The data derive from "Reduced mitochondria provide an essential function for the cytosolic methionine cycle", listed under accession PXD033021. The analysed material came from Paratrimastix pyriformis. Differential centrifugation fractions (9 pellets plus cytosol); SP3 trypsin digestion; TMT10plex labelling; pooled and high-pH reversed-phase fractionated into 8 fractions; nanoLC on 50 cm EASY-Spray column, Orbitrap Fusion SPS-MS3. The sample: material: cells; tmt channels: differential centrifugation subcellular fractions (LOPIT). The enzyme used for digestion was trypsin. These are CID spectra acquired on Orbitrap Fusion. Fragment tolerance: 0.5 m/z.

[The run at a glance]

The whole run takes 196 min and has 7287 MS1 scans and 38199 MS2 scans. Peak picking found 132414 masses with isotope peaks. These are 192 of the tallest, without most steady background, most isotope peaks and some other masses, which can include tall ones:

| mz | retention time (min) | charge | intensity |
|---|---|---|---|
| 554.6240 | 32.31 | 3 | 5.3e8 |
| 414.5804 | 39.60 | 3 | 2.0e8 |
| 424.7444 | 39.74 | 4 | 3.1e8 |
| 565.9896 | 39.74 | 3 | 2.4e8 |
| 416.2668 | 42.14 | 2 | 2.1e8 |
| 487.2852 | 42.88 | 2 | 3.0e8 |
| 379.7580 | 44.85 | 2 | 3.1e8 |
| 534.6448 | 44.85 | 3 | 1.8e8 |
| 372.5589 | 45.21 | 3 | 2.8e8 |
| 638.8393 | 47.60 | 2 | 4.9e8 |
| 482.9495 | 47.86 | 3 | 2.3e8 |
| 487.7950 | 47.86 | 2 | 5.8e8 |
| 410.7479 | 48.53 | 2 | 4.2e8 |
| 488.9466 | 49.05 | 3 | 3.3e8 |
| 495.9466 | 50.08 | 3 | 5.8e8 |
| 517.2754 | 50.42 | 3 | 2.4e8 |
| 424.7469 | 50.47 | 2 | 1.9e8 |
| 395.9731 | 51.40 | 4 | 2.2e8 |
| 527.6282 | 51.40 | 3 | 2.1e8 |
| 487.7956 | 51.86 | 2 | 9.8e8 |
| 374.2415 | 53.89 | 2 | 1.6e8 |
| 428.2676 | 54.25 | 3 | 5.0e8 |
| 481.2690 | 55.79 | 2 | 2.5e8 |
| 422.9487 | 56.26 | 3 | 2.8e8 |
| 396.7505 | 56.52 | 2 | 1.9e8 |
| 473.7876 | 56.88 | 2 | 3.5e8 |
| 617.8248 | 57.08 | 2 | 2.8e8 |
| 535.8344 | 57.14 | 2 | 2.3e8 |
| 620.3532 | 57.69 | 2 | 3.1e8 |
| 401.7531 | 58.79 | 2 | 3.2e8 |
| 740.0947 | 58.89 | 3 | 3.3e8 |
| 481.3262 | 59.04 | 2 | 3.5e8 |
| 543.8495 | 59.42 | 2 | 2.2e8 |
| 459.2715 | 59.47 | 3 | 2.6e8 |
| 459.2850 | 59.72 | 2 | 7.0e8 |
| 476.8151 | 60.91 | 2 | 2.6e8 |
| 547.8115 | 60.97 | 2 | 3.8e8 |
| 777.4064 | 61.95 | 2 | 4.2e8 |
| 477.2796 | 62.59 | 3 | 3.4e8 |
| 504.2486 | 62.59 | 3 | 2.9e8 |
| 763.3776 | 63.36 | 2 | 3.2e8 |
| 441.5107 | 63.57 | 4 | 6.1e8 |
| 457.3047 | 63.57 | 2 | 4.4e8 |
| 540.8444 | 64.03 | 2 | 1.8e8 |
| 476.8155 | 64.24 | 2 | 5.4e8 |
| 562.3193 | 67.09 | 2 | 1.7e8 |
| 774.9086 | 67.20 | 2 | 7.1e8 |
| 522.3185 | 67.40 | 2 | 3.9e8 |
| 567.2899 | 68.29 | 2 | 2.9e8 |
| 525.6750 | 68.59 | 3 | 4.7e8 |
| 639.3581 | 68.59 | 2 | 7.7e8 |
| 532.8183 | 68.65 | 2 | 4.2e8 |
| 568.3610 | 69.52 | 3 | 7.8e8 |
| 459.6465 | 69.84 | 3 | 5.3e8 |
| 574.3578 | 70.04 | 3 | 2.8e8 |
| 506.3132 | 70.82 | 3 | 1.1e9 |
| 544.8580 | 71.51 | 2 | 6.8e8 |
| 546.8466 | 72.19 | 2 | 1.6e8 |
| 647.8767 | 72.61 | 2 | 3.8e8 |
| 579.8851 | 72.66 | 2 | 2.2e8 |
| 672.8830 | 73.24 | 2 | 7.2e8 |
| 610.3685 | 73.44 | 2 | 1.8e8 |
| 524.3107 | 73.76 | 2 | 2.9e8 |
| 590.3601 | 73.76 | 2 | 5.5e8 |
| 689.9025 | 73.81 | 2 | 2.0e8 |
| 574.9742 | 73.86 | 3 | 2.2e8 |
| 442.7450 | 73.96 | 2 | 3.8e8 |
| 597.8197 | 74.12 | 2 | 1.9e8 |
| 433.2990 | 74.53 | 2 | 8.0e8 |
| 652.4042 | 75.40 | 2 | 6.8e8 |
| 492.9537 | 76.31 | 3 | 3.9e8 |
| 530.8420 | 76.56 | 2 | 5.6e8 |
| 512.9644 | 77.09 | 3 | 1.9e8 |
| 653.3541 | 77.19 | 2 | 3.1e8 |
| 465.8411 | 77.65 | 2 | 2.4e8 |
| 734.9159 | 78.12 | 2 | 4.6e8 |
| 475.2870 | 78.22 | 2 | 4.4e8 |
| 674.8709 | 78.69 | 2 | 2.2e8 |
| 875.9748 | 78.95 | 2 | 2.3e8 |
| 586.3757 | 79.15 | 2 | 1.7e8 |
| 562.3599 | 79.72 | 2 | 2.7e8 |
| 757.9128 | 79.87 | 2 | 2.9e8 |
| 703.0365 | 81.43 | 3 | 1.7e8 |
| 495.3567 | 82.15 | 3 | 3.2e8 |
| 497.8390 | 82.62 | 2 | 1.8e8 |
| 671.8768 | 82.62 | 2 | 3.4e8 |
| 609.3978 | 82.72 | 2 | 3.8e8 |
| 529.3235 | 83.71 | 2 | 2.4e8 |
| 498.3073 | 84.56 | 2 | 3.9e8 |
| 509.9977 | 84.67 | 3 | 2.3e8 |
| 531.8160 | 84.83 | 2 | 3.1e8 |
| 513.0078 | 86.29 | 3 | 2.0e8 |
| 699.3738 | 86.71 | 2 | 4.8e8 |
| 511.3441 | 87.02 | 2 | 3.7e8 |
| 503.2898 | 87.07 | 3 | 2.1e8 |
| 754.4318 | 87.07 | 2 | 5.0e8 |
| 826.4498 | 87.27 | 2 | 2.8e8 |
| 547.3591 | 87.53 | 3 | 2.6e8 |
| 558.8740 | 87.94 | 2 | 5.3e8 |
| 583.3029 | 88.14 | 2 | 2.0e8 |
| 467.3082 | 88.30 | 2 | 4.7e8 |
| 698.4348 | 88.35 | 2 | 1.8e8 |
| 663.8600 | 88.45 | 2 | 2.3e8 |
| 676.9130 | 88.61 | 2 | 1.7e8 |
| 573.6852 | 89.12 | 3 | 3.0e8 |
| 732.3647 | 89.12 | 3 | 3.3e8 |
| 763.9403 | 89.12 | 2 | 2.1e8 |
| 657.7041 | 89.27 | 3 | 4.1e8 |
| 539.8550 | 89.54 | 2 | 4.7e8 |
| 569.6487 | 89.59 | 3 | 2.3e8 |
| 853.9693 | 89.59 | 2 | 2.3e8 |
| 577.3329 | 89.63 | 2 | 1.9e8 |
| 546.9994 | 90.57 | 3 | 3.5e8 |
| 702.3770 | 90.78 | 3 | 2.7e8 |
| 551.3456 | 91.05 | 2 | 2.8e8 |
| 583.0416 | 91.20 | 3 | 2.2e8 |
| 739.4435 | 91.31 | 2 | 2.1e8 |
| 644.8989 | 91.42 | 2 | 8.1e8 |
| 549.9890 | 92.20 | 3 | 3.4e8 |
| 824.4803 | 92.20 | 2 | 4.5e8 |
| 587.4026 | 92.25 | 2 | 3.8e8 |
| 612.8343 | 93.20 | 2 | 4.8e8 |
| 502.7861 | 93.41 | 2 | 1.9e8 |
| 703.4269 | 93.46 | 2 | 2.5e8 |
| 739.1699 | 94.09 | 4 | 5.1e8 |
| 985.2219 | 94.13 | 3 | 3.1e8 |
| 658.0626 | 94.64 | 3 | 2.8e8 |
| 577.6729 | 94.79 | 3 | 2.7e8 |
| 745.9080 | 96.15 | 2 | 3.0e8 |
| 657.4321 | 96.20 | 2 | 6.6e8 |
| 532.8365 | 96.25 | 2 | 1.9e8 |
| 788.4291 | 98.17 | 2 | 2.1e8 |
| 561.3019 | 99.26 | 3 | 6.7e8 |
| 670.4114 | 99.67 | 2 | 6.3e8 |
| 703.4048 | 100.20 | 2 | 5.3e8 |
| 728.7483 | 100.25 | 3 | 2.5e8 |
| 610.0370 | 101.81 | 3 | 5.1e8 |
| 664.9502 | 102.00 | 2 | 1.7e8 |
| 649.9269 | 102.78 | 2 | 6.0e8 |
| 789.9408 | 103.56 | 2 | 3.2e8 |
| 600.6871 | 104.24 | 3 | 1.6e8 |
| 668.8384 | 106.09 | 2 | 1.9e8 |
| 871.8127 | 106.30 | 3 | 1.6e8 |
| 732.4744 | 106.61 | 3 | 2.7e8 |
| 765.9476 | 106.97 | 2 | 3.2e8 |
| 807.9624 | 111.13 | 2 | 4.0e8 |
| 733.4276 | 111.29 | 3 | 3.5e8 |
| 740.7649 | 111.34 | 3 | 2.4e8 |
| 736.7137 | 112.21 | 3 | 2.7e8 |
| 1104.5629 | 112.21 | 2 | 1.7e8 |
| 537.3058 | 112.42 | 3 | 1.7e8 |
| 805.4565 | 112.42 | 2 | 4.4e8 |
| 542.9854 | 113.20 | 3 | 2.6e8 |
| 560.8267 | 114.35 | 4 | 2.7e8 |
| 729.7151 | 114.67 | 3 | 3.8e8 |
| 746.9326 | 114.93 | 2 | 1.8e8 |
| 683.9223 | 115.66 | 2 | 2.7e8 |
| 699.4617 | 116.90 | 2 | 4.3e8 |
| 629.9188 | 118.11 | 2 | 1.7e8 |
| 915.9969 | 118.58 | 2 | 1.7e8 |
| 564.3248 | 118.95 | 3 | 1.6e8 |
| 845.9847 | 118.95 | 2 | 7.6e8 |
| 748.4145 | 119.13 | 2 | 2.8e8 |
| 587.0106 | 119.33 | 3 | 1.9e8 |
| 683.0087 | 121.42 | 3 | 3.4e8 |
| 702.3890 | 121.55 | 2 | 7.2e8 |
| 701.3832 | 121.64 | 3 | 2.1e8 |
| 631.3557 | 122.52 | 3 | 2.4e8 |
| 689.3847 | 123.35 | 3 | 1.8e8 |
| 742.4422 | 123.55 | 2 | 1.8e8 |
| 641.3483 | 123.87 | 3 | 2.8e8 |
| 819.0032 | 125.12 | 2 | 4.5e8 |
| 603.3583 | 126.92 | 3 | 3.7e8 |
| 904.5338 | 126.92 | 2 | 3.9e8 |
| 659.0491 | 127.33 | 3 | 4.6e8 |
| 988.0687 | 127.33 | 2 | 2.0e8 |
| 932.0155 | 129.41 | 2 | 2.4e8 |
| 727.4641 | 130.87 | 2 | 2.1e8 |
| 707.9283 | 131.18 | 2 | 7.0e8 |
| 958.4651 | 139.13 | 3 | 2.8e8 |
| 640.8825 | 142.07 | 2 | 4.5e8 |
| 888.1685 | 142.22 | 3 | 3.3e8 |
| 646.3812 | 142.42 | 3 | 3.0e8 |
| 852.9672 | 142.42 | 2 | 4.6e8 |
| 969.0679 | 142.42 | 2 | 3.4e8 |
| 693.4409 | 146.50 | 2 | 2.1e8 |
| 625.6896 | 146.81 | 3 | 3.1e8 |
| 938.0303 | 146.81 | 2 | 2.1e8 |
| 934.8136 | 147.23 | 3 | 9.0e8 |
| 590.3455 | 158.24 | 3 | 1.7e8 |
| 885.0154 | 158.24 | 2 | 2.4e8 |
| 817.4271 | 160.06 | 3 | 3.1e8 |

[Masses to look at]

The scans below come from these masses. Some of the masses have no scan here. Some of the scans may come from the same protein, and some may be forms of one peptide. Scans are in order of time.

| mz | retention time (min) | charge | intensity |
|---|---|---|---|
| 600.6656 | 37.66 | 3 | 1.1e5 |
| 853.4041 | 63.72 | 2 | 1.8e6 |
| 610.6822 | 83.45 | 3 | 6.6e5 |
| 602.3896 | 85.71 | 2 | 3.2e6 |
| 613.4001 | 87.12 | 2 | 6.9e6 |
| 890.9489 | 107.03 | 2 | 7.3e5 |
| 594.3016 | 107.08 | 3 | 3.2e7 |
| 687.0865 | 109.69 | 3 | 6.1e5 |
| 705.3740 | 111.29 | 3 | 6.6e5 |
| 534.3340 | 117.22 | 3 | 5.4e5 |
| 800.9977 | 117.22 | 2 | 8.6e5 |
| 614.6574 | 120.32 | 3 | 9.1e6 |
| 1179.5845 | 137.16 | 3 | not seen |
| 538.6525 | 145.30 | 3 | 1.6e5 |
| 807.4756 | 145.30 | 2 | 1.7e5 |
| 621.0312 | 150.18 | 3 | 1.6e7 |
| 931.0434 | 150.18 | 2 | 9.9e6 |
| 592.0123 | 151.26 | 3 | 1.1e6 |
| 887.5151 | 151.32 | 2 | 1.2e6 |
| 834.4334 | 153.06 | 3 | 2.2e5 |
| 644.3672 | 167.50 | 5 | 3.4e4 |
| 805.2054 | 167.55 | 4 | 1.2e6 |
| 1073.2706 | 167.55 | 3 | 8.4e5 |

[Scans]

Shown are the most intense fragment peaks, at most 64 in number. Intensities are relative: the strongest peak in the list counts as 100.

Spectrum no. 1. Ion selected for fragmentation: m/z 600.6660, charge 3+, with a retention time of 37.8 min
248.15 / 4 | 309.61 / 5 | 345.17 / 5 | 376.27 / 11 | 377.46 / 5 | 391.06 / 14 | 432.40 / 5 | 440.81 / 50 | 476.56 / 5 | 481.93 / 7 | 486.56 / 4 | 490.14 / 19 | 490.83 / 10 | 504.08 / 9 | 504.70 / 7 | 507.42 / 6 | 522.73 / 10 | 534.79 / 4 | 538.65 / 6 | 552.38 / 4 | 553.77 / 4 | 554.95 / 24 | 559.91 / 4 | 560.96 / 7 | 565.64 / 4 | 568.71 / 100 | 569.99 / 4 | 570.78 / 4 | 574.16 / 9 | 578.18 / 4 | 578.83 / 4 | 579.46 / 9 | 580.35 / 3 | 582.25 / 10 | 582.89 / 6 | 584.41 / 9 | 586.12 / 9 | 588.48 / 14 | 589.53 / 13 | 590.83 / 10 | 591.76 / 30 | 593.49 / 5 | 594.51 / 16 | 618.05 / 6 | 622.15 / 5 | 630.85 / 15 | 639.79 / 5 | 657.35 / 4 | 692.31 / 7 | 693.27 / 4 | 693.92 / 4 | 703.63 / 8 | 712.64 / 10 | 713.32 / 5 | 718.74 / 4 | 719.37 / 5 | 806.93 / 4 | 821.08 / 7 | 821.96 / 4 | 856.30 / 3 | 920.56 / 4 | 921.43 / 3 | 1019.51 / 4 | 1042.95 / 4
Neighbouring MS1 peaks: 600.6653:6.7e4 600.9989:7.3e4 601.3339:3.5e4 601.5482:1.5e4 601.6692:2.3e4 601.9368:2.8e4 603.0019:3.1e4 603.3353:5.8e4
Fragment annotation: 376.27: y1+, 391.06: b4++, 440.81: b5++ or y9+++, 490.14: b6++, 504.08: y2+, 554.95: b7++, 591.76: y8++, 692.31: y4+, 693.27: y4+ isotope, 712.64: b10++, 920.56: y6+, 1019.51: y7+
Peptide candidates:
- (tmt)-HNHYVVETSQK(tmt), almost certain
From: Exosome complex exonuclease RRP40 (PAPYR_6377, A0ABQ8UJU9)

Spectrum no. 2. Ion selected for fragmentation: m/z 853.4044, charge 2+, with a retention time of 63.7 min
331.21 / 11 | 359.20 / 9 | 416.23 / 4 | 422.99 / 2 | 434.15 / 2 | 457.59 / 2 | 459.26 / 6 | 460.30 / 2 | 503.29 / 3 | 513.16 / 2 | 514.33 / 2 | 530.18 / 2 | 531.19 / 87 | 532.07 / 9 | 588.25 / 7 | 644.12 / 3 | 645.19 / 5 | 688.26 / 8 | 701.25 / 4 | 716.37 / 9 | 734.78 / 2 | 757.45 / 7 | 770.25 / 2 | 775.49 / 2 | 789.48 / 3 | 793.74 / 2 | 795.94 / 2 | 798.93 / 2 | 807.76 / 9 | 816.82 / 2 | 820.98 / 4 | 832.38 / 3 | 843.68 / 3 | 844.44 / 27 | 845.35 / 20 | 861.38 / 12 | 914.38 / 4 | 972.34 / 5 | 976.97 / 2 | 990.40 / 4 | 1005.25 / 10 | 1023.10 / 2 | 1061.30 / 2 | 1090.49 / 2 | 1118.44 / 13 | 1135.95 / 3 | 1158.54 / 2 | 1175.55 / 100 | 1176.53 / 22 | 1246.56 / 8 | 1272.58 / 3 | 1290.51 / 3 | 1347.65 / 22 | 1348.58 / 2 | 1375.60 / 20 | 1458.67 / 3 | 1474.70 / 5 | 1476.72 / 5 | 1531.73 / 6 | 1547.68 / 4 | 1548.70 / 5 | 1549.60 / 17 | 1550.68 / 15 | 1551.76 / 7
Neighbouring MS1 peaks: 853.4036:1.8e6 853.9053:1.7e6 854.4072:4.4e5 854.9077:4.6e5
Fragment annotation: 331.21: y3+ or a1+, 359.20: b1+, 416.23: b2+, 503.29: a3+, 513.16: b3-H2O+, 531.19: b3+, 532.07: b3+ isotope, 645.19: b5+, 688.26: a6+, 701.25: y6+, 716.37: b6+, 844.44: p-H2O++, 861.38: y7+, 972.34: y8-H2O+, 990.40: y8+, 1005.25: b8+, 1118.44: b9+ or y10+, 1158.54: y11-NH3+, 1175.55: y11+, 1176.53: y11+ isotope, 1246.56: b10+, 1272.58: y12-H2O+, 1290.51: y12+, 1347.65: y13+, 1348.58: y13+ isotope, 1375.60: b11+, 1474.70: b12+, 1531.73: b13+
Peptide candidates:
- (tmt)-EGDGGAEC(cam)LQEVGR, almost certain
From: Uncharacterized protein (PAPYR_4159, A0ABQ8UP12)

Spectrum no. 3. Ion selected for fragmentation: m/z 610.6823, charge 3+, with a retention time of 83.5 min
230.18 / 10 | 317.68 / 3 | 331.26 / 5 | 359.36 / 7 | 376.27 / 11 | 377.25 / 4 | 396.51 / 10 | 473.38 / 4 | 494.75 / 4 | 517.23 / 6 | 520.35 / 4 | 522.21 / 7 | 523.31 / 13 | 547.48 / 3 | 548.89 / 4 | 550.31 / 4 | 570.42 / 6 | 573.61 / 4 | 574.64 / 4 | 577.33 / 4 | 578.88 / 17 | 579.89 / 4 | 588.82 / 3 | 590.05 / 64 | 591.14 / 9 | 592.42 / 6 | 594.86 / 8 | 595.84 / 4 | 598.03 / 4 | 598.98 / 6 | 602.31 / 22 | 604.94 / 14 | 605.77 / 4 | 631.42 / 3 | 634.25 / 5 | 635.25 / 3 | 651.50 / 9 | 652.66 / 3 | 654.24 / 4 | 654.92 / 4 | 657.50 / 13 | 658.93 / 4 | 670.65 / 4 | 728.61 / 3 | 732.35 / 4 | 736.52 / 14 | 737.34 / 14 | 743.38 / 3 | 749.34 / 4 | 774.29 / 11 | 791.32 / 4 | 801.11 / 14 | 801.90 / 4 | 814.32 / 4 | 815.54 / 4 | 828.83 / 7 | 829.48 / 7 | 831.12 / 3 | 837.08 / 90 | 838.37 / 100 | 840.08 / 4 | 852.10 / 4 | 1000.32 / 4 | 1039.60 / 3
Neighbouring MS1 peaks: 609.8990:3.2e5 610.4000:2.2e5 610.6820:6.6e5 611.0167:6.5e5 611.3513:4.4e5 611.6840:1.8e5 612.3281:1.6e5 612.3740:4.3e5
Fragment annotation: 331.26: a1+, 376.27: y1+, 377.25: y1+ isotope, 396.51: b4++, 473.38: b6++, 520.35: y7++, 522.21: b2+, 523.31: y2+, 590.05: b8++ or y8-NH3++, 604.94: p-H2O+++, 651.50: y3+, 652.66: y3+ isotope, 736.52: y10++, 774.29: b4-NH3+, 791.32: b4+, 814.32: y4+, 1039.60: y7+
Peptide candidates:
- (tmt)-EYLRPGAYQFK(tmt), almost certain
From: Protein kinase domain-containing protein (PAPYR_4618, A0ABQ8UJD5)

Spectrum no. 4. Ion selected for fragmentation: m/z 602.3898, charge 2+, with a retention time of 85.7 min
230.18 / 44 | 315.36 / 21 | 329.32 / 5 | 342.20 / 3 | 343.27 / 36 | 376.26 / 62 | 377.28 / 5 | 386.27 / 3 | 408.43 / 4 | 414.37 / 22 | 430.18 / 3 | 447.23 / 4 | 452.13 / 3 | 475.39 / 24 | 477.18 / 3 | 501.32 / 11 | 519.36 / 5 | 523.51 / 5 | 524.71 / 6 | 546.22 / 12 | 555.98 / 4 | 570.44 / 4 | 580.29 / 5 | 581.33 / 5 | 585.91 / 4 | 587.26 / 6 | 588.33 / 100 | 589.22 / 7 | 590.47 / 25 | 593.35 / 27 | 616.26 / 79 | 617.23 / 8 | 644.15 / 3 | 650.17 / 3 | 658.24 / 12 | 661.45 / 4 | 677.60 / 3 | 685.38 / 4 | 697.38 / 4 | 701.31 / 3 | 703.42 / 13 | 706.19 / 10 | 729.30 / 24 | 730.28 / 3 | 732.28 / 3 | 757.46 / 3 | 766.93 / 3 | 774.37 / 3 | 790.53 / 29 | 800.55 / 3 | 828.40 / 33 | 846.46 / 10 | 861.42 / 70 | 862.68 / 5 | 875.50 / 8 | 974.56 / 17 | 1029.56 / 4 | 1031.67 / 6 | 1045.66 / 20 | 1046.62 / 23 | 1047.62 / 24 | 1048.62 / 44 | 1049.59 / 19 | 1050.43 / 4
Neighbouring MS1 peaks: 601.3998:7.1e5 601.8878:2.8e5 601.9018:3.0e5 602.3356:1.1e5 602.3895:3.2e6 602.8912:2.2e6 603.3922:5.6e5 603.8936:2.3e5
Fragment annotation: 315.36: a1+, 343.27: b1+, 376.26: y1+, 377.28: y1+ isotope, 386.27: a2+, 414.37: b2+, 475.39: y2+, 501.32: b3+, 570.44: y3-H2O+, 588.33: y3+, 589.22: y3+ isotope, 593.35: p-H2O++, 616.26: b4+, 617.23: b4+ isotope, 685.38: y4-H2O+, 703.42: y4+, 729.30: b5+, 730.28: b5+ isotope, 790.53: y5+, 828.40: b6+, 861.42: y6+
Peptide candidates:
- (tmt)-IASDLVK(tmt), almost certain
From: Glycine--tRNA ligase 1 (PAPYR_6672, A0ABQ8UJW9)

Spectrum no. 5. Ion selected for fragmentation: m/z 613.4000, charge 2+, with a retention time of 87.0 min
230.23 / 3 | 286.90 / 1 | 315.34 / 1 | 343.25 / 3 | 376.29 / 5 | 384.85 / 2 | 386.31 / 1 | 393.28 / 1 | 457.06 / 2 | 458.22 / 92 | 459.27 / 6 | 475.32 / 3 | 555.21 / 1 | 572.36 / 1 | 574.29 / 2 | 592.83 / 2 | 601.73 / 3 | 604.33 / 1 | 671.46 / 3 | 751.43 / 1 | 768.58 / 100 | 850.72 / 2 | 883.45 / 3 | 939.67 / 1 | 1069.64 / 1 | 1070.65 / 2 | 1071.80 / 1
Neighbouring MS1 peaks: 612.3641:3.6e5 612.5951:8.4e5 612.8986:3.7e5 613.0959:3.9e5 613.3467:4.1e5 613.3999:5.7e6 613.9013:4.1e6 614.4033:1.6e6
Fragment annotation: 343.25: b1+, 376.29: y1+, 458.22: b2+, 459.27: b2+ isotope, 475.32: y2+, 671.46: y4+, 768.58: y5+, 883.45: y6+
Peptide candidates:
- (tmt)-LDPPVVK(tmt), almost certain
From: Glycine--tRNA ligase 1 (PAPYR_6672, A0ABQ8UJW9)

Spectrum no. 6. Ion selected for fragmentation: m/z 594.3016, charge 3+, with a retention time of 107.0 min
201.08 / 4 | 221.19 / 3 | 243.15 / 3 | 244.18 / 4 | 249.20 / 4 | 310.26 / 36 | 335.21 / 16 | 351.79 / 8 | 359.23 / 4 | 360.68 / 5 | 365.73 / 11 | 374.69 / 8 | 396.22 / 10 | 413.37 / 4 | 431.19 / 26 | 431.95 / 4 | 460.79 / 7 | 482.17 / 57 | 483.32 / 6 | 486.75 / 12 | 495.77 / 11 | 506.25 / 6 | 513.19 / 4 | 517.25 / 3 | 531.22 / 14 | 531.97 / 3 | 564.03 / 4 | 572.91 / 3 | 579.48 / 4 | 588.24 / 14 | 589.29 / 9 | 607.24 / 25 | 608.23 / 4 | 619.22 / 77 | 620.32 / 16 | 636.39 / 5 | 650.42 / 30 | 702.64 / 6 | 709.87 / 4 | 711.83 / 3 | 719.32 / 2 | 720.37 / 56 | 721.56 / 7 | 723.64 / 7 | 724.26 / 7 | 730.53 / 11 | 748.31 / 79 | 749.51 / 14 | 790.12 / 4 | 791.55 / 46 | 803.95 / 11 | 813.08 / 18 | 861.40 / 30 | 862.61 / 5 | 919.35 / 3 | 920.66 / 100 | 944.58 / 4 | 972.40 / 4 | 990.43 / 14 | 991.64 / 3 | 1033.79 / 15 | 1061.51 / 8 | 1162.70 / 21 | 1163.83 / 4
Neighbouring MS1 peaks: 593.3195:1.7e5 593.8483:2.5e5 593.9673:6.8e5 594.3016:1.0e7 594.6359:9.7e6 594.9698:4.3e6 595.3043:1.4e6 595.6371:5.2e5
Fragment annotation: 310.26: y4++, 335.21: y2+, 359.23: b1+, 374.69: y5++, 396.22: b5++, 431.19: y6++, 460.79: b6++, 482.17: y3+, 483.32: y3+ isotope, 486.75: y7-H2O++, 495.77: y7++, 506.25: b2+, 517.25: b7++, 531.22: y8++, 572.91: b8-H2O++, 607.24: b3+, 608.23: b3+ isotope, 619.22: y4+, 620.32: y4+ isotope, 650.42: b9++, 711.83: y11++, 720.37: b4+, 721.56: b4+ isotope, 748.31: y5+, 791.55: b5+, 803.95: b11++, 861.40: y6+, 920.66: b6+, 972.40: y7-H2O+, 990.43: y7+, 1033.79: b7+, 1061.51: y8+, 1162.70: b8+, 1163.83: b8+ isotope
Peptide candidates:
- (tmt)-EFTLAEIEHFC(cam)R, almost certain
From: Glycine--tRNA ligase 1 (PAPYR_6672, A0ABQ8UJW9)

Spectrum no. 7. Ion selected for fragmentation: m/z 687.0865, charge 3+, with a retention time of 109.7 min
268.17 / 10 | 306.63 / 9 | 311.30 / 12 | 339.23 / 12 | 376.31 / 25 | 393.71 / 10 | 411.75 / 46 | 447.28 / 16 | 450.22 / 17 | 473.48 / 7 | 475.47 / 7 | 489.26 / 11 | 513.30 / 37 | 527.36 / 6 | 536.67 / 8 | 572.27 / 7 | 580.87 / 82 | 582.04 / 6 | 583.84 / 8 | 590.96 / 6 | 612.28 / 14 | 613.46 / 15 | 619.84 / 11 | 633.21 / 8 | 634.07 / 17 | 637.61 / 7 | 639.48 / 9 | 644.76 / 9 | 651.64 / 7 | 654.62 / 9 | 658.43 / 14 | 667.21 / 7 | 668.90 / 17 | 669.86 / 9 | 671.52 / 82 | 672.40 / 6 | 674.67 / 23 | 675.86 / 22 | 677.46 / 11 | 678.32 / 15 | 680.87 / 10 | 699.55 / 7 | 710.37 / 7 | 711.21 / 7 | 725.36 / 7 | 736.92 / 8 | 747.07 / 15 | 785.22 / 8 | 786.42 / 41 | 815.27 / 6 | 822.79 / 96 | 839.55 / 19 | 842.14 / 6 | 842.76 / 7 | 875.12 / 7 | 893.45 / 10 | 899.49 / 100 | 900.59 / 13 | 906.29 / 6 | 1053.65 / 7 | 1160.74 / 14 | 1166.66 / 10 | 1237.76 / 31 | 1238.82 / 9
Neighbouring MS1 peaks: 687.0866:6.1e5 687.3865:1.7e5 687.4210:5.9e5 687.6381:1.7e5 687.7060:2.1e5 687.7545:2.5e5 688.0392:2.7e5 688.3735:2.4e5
Fragment annotation: 306.63: y3++, 376.31: y1+, 393.71: b8++, 411.75: y5++, 447.28: y6++, 450.22: b9++, 513.30: y2+, 580.87: y9++, 583.84: b12++, 612.28: y3+, 619.84: b13++, 637.61: y10++, 658.43: b6+, 725.36: y4+, 786.42: b8+, 822.79: y5+, 842.76: b17++, 893.45: y6+, 899.49: b9+, 900.59: b9+ isotope, 1053.65: b11+, 1160.74: y9+, 1166.66: b12+, 1237.76: b13+, 1238.82: b13+ isotope
Peptide candidates:
- (tmt)-SLGGGGAGLPGLAPLVHK(tmt), almost certain
From: Protein kinase domain-containing protein (PAPYR_4618, A0ABQ8UJD5)

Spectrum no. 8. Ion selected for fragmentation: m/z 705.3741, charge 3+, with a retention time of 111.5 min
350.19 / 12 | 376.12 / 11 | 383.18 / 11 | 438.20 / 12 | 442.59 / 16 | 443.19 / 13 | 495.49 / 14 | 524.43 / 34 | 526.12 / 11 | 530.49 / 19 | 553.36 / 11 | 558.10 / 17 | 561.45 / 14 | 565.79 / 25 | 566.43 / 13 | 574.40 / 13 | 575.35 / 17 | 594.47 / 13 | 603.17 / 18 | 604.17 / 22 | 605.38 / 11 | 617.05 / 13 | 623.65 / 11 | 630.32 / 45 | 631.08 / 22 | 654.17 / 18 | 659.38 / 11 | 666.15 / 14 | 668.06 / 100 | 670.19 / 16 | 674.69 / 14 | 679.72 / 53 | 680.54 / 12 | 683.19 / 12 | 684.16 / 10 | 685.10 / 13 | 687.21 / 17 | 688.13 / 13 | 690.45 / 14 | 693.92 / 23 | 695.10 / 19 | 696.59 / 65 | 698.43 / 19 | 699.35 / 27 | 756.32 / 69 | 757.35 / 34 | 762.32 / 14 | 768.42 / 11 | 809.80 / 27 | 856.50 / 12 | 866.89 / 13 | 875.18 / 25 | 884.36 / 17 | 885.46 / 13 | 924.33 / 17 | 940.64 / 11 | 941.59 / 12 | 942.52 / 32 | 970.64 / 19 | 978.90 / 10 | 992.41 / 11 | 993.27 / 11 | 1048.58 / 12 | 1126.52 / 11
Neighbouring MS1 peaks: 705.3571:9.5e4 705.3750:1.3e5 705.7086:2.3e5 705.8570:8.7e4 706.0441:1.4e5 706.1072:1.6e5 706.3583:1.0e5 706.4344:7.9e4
Fragment annotation: 383.18: y3+, 530.49: b8++, 604.17: b3+, 679.72: b11-H2O++, 699.35: p-H2O+++, 756.32: y14++, 762.32: b5+, 809.80: b13++, 924.33: y8+, 970.64: b16++, 1126.52: y10+
Peptide candidates:
- (tmt)-TLC(cam)SALLAMDAQNLAHR, about even
From: Serine threonine protein kinase (PAPYR_6891, A0ABQ8ULJ4), if the peptide is right

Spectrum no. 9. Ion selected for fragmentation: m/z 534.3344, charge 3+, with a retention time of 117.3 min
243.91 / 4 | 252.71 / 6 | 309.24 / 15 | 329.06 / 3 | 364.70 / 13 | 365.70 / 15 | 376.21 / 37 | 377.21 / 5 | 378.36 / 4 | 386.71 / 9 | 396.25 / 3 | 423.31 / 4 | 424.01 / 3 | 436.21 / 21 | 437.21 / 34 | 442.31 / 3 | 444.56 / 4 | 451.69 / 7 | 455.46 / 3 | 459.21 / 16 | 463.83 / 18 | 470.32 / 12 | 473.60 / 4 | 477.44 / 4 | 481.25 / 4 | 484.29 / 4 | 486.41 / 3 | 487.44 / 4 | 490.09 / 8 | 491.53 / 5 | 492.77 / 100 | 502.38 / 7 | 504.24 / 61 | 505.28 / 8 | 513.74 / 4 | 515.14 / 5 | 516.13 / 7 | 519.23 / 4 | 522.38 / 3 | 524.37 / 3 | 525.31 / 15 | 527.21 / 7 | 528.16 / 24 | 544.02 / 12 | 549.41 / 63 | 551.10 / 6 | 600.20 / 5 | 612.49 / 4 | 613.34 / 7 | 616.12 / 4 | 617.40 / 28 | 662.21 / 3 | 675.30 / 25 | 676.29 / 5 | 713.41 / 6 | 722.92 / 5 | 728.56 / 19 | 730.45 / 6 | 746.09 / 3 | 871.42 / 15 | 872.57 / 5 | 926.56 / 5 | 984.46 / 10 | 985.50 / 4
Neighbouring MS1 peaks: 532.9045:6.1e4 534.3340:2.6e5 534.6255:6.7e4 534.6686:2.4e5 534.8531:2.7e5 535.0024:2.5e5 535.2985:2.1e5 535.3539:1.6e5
Fragment annotation: 309.24: y3++, 365.70: y4++, 376.21: y1+, 377.21: y1+ isotope, 386.71: b5++, 436.21: b6++, 463.83: y6++, 492.77: b7++, 504.24: y2+, 505.28: y2+ isotope, 527.21: b3-NH3+, 549.41: b8++, 613.34: b9++, 617.40: y3+, 675.30: b4+, 676.29: b4+ isotope, 713.41: y4-NH3+, 730.45: y4+, 871.42: b6+, 872.57: b6+ isotope, 926.56: y6+, 984.46: b7+, 985.50: b7+ isotope
Peptide candidates:
- (tmt)-SNIMPVLLQK(tmt), almost certain
From: VWFA domain-containing protein (PAPYR_1352, A0ABQ8UXQ8)

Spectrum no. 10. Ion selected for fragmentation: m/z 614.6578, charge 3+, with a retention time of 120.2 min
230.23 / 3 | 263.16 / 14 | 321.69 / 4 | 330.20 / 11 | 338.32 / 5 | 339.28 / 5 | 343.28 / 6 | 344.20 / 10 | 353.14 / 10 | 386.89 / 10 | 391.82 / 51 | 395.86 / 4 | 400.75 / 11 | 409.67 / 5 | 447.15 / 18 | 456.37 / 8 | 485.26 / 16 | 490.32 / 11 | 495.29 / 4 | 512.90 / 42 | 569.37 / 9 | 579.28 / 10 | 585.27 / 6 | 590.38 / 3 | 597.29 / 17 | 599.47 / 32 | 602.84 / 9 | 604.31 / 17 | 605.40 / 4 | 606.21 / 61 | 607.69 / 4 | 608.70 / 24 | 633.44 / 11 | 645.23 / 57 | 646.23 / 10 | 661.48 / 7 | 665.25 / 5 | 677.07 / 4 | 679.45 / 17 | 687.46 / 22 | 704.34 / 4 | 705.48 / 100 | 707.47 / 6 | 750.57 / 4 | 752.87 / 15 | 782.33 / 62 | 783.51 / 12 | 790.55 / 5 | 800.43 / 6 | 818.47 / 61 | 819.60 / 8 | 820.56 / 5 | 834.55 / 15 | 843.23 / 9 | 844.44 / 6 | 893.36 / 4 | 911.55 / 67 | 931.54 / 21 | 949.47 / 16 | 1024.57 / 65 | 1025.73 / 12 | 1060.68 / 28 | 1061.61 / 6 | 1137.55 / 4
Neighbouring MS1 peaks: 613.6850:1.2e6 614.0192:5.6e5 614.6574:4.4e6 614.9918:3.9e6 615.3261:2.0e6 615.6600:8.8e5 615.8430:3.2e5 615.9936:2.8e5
Fragment annotation: 338.32: y2+, 343.28: b1+, 391.82: y5++, 447.15: y6-H2O++, 456.37: y6++, 485.26: y3+, 490.32: b2+, 512.90: y7++, 569.37: y8++, 590.38: b8-H2O++, 599.47: b8++, 604.31: b3+, 605.40: b3+ isotope, 608.70: p-H2O+++, 645.23: y4+, 646.23: y4+ isotope, 677.07: y10++, 679.45: b9++, 687.46: b4-H2O+, 705.48: b4+, 750.57: y11++, 752.87: b10++, 782.33: y5+, 783.51: y5+ isotope, 790.55: a5+, 800.43: b5-H2O+, 818.47: b5+, 819.60: b5+ isotope, 834.55: b11++, 893.36: y6-H2O+, 911.55: y6+, 931.54: b6+, 1024.57: y7+, 1025.73: y7+ isotope, 1060.68: b7+, 1061.61: b7+ isotope, 1137.55: y8+
Peptide candidates:
- (tmt)-IFNTILEHC(cam)FYR, almost certain
From: Glycine--tRNA ligase 1 (PAPYR_6672, A0ABQ8UJW9)

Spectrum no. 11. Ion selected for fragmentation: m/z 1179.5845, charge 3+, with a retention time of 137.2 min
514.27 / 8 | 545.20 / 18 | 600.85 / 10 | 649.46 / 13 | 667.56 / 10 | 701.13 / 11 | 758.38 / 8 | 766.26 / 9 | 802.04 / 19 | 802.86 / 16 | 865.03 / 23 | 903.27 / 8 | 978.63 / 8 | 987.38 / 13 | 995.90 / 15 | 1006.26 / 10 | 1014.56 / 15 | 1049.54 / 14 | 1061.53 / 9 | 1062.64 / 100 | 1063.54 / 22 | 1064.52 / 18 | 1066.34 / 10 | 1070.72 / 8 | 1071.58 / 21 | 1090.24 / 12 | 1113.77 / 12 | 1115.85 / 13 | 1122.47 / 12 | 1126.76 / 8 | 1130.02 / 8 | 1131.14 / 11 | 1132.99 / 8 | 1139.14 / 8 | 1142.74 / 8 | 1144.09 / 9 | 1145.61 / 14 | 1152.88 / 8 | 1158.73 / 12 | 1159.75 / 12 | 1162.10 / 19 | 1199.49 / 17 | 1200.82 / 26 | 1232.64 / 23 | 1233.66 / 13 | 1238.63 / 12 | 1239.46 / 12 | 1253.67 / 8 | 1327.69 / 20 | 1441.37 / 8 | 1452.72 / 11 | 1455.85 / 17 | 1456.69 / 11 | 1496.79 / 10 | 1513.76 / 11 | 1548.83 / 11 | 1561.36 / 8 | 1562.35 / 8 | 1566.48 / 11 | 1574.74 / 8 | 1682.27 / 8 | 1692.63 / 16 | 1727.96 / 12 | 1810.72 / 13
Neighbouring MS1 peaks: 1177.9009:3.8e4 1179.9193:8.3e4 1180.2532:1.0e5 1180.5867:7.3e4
Fragment annotation: 545.20: b3+, 995.90: y17++, 1062.64: y9+, 1063.54: y9+ isotope, 1152.88: y20++, 1199.49: y10+, 1232.64: b10+, 1233.66: b10+ isotope, 1327.69: y11+, 1496.79: y27++ or y13-NH3+, 1513.76: y13+, 1561.36: y28++, 1574.74: b27++, 1682.27: b29++, 1727.96: y15+
Peptide candidates:
- (tmt)-ADEVGTPYAVTVDFDTIDAQHPNFESVTLR, highly likely
From: Glycine--tRNA ligase 1 (PAPYR_6672, A0ABQ8UJW9)

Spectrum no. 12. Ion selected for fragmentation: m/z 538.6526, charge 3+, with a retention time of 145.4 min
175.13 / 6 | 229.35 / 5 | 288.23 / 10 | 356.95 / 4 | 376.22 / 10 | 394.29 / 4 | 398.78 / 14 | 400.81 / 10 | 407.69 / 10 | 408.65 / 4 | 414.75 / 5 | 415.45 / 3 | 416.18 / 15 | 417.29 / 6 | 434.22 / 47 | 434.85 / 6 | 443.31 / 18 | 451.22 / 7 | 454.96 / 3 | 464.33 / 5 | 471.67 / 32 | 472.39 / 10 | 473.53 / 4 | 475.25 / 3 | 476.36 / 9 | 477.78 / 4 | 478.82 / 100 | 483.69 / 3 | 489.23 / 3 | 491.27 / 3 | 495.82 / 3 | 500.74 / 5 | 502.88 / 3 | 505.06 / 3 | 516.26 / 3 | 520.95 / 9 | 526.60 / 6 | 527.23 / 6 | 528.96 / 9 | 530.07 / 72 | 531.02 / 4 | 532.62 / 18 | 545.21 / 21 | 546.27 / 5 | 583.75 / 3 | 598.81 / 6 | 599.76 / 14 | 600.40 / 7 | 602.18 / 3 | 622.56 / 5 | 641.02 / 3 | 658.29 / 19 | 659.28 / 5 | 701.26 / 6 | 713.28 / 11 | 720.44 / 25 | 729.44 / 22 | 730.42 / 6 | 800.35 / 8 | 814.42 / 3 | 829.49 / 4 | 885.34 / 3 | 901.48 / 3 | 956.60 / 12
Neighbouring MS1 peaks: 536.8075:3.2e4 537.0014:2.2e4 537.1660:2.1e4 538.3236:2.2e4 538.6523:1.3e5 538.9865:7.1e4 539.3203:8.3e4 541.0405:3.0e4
Fragment annotation: 175.13: y1+, 288.23: y2+, 398.78: b6-H2O++, 400.81: y7++, 407.69: b6++, 416.18: y3+, 417.29: y3+ isotope, 434.22: b7-H2O++, 443.31: b7++, 451.22: y8++, 472.39: b2+, 473.53: b2+ isotope, 478.82: b8++, 527.23: y4-H2O+, 532.62: p-H2O+++, 545.21: y4+, 546.27: y4+ isotope, 599.76: b10++, 600.40: b4+, 658.29: y5+, 659.28: y5+ isotope, 713.28: b5+, 720.44: b12++, 729.44: y6+, 730.42: y6+ isotope, 800.35: y7+, 814.42: b6+, 885.34: b7+, 901.48: y8+, 956.60: b8+
Peptide candidates:
- (tmt)-LEGALTAALEQLR, almost certain
From: Tubulin--tyrosine ligase-like protein 5 (PAPYR_6143, A0ABQ8UHA9)

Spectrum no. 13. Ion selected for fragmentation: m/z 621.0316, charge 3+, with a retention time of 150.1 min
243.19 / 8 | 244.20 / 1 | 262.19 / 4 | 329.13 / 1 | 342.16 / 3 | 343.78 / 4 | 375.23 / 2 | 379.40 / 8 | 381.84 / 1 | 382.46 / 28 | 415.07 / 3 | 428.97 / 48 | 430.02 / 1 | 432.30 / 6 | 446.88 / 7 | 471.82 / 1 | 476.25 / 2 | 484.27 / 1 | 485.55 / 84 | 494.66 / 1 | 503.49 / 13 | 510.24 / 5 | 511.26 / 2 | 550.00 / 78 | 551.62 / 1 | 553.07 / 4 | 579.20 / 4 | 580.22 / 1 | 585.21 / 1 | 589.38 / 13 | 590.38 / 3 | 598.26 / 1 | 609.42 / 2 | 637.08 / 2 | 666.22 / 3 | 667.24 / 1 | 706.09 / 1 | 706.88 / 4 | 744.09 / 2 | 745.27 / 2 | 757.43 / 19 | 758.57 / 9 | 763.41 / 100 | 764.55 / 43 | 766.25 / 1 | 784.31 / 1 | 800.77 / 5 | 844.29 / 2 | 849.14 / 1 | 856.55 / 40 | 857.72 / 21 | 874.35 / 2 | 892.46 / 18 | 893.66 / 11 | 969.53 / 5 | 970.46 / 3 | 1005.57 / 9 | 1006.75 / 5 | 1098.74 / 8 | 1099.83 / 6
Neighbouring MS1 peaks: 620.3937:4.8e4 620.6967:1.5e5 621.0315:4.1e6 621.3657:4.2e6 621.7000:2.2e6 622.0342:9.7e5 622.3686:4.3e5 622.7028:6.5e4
Fragment annotation: 262.19: y2+, 379.40: b5++, 382.46: y7++, 428.97: b6++, 432.30: y4+, 446.88: y8++, 485.55: b7++, 503.49: y9++, 550.00: b8++, 553.07: y10++, 589.38: b3+, 590.38: b3+ isotope, 637.08: y12++, 666.22: y6+, 667.24: y6+ isotope, 744.09: b12++, 757.43: b5+, 758.57: b5+ isotope, 763.41: y7+, 764.55: y7+ isotope, 856.55: b6+, 857.72: b6+ isotope, 892.46: y8+, 969.53: b7+, 970.46: b7+ isotope, 1005.57: y9+, 1006.75: y9+ isotope, 1098.74: b8+, 1099.83: b8+ isotope
Peptide candidates:
- (tmt)-VFIPAVIEPSFGISR, almost certain
From: Glycine--tRNA ligase 1 (PAPYR_6672, A0ABQ8UJW9)

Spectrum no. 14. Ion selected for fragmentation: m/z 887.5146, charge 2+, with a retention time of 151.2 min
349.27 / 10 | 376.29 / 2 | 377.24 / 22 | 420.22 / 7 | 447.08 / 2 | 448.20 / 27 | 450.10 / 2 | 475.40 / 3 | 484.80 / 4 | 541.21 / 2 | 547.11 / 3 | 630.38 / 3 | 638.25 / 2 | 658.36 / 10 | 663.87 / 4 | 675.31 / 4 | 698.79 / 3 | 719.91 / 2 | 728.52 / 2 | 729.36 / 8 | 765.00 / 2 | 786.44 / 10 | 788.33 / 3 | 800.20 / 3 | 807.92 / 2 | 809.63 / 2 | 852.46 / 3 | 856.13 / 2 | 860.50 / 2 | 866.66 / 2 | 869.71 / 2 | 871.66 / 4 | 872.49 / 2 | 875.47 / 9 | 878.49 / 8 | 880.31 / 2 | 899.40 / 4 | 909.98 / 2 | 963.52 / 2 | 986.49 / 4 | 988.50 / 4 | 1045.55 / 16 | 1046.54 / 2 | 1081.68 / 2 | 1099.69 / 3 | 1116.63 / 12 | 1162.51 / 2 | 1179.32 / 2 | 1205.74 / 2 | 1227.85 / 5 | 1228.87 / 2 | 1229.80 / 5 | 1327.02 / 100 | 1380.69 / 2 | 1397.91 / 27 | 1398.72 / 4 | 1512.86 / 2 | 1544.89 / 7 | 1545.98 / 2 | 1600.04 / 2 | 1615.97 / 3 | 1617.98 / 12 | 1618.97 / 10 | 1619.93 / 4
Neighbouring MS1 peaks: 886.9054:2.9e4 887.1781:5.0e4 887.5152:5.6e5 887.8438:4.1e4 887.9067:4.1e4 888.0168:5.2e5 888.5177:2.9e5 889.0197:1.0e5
Fragment annotation: 349.27: a1+, 377.24: b1+, 420.22: a2+, 448.20: y3+ or b2+, 630.38: a4+, 658.36: b4+, 663.87: y12++, 675.31: y5+, 729.36: b5+, 786.44: b6+, 788.33: y6+, 875.47: y7+, 878.49: p-H2O++, 899.40: b7+, 986.49: b8+, 988.50: y8+, 1045.55: y9+, 1046.54: y9+ isotope, 1081.68: b9-H2O+, 1099.69: b9+, 1116.63: y10+, 1227.85: b10+, 1228.87: b10+ isotope, 1229.80: y11+, 1327.02: y12+ or b11+, 1380.69: y13-NH3+, 1397.91: y13+, 1398.72: y13+ isotope, 1512.86: b12+
Peptide candidates:
- (tmt)-FAPLAGLSLQVWSR, almost certain
From: Glycine--tRNA ligase 1 (PAPYR_6672, A0ABQ8UJW9)

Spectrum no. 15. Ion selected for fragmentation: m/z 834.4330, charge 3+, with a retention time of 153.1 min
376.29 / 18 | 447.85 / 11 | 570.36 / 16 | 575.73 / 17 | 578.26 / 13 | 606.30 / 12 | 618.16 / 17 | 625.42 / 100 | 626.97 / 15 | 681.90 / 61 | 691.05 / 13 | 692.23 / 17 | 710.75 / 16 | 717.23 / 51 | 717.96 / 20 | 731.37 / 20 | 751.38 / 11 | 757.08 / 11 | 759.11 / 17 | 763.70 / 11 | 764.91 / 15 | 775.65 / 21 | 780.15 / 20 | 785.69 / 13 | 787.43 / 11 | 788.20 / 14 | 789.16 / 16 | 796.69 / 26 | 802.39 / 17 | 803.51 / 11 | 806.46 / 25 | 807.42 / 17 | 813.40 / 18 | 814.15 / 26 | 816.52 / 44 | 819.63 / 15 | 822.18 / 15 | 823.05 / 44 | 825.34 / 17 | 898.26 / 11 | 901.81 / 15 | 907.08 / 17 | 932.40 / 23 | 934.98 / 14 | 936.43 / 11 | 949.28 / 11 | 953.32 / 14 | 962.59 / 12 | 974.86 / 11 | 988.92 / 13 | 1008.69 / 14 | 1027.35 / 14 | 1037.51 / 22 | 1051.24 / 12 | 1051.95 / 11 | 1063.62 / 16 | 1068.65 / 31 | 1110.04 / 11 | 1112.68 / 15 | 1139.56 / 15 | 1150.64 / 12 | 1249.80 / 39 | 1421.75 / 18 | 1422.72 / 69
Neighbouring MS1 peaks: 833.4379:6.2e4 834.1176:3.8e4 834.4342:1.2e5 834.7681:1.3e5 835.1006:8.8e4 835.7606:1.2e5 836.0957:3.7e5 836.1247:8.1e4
Fragment annotation: 376.29: y1+, 570.36: y8++, 578.26: y3+, 625.42: b9++, 626.97: y9++, 681.90: b10++, 692.23: y4+, 717.23: b11++, 806.46: y5+, 936.43: y6-NH3+, 962.59: b15++, 1037.51: b7+, 1063.62: b17++, 1068.65: y7+, 1139.56: y8+, 1150.64: b8+, 1249.80: b9+
Peptide candidates:
- (tmt)-LESTDFDLVLADFNNSDK(tmt), almost certain
From: Serine/arginine repetitive matrix protein 2 (PAPYR_1841, A0ABQ8URE0)

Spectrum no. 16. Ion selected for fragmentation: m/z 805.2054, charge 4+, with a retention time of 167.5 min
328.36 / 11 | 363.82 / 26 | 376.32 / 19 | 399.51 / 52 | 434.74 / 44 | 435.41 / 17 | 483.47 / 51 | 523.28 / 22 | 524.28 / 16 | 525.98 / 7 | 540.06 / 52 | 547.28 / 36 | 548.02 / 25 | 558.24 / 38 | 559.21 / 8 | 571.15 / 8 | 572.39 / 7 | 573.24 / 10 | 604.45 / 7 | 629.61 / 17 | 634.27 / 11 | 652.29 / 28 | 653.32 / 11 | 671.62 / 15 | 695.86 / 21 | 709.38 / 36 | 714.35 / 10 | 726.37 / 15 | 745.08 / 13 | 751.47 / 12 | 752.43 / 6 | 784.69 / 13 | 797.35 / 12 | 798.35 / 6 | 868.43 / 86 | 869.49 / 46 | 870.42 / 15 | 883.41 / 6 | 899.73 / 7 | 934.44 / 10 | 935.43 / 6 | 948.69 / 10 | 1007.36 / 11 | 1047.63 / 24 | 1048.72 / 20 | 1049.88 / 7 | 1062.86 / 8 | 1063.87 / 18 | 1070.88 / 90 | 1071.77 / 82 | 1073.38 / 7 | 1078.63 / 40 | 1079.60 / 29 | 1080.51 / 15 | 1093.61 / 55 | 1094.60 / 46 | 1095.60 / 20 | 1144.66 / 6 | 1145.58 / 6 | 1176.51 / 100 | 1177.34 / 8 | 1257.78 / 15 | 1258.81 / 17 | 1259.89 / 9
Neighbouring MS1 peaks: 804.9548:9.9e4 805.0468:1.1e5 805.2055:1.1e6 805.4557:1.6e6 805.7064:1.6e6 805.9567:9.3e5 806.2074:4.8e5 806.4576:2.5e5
Fragment annotation: 363.82: b6++, 376.32: y1+, 483.47: b9++, 523.28: y2+, 547.28: y7++, 558.24: b4+, 559.21: b4+ isotope, 634.27: y3-H2O+, 652.29: y3+, 653.32: y3+ isotope, 726.37: b6+, 751.47: y4+, 752.43: y4+ isotope, 797.35: b7+, 798.35: b7+ isotope, 868.43: b8+, 869.49: b8+ isotope, 1070.88: y17++, 1078.63: b10+, 1079.60: b10+ isotope, 1093.61: y7+, 1094.60: y7+ isotope
Peptide candidates:
- (tmt)-DAAAPAAAPLPPVPTTVELLPNMVEFK(tmt), highly likely
From: Glycine--tRNA ligase 1 (PAPYR_6672, A0ABQ8UJW9)

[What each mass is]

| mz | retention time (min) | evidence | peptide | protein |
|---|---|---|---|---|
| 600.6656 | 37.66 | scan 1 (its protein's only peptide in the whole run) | (tmt)-HNHYVVETSQK(tmt) | Exosome complex exonuclease RRP40 (A0ABQ8UJU9) (rests on one peptide) |
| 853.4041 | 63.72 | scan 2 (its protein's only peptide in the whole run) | (tmt)-EGDGGAEC(cam)LQEVGR | Uncharacterized protein (A0ABQ8UP12) (rests on one peptide) |
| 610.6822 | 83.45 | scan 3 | (tmt)-EYLRPGAYQFK(tmt) | Protein kinase domain-containing protein (A0ABQ8UJD5) |
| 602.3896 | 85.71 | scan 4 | (tmt)-IASDLVK(tmt) | Glycine--tRNA ligase 1 (A0ABQ8UJW9) |
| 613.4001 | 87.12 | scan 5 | (tmt)-LDPPVVK(tmt) | Glycine--tRNA ligase 1 (A0ABQ8UJW9) |
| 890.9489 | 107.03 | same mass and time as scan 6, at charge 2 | (tmt)-EFTLAEIEHFC(cam)R | Glycine--tRNA ligase 1 (A0ABQ8UJW9) |
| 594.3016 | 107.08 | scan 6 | (tmt)-EFTLAEIEHFC(cam)R | Glycine--tRNA ligase 1 (A0ABQ8UJW9) |
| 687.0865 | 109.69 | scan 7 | (tmt)-SLGGGGAGLPGLAPLVHK(tmt) | Protein kinase domain-containing protein (A0ABQ8UJD5) |
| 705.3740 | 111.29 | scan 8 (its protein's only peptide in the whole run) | (tmt)-TLC(cam)SALLAMDAQNLAHR (only a guess) | Serine threonine protein kinase (A0ABQ8ULJ4), if the peptide is right (rests on one peptide) |
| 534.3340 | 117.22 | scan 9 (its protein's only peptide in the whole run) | (tmt)-SNIMPVLLQK(tmt) | VWFA domain-containing protein (A0ABQ8UXQ8) (rests on one peptide) |
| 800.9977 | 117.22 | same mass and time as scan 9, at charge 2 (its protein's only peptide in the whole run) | (tmt)-SNIMPVLLQK(tmt) | VWFA domain-containing protein (A0ABQ8UXQ8) (rests on one peptide) |
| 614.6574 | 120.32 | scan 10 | (tmt)-IFNTILEHC(cam)FYR | Glycine--tRNA ligase 1 (A0ABQ8UJW9) |
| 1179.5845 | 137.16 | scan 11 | (tmt)-ADEVGTPYAVTVDFDTIDAQHPNFESVTLR | Glycine--tRNA ligase 1 (A0ABQ8UJW9) |
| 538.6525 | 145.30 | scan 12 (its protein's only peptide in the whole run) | (tmt)-LEGALTAALEQLR | Tubulin--tyrosine ligase-like protein 5 (A0ABQ8UHA9) (rests on one peptide) |
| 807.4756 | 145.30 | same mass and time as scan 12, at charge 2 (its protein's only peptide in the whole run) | (tmt)-LEGALTAALEQLR | Tubulin--tyrosine ligase-like protein 5 (A0ABQ8UHA9) (rests on one peptide) |
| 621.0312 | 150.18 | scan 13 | (tmt)-VFIPAVIEPSFGISR | Glycine--tRNA ligase 1 (A0ABQ8UJW9) |
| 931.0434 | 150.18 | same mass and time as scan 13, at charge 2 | (tmt)-VFIPAVIEPSFGISR | Glycine--tRNA ligase 1 (A0ABQ8UJW9) |
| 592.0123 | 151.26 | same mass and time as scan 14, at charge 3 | (tmt)-FAPLAGLSLQVWSR | Glycine--tRNA ligase 1 (A0ABQ8UJW9) |
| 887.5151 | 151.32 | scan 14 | (tmt)-FAPLAGLSLQVWSR | Glycine--tRNA ligase 1 (A0ABQ8UJW9) |
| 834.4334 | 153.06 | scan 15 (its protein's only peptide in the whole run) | (tmt)-LESTDFDLVLADFNNSDK(tmt) | Serine/arginine repetitive matrix protein 2 (A0ABQ8URE0) (rests on one peptide) |
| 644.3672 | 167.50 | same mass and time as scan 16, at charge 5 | (tmt)-DAAAPAAAPLPPVPTTVELLPNMVEFK(tmt) | Glycine--tRNA ligase 1 (A0ABQ8UJW9) |
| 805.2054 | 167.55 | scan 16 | (tmt)-DAAAPAAAPLPPVPTTVELLPNMVEFK(tmt) | Glycine--tRNA ligase 1 (A0ABQ8UJW9) |
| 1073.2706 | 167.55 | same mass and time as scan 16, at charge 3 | (tmt)-DAAAPAAAPLPPVPTTVELLPNMVEFK(tmt) | Glycine--tRNA ligase 1 (A0ABQ8UJW9) |

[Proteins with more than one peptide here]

- Scans 3 and 7: 2 peptides of Protein kinase domain-containing protein (PAPYR_4618, A0ABQ8UJD5). These scans cover residues 2755-2772 and 3302-3312 of its 3958 residues.
- Scans 4, 5, 6, 10, 11, 13, 14 and 16: 8 peptides of Glycine--tRNA ligase 1 (PAPYR_6672, A0ABQ8UJW9). These scans cover residues 60-71, 80-93, 188-194, 270-296, 306-332, 371-377 and 398-427 of its 473 residues.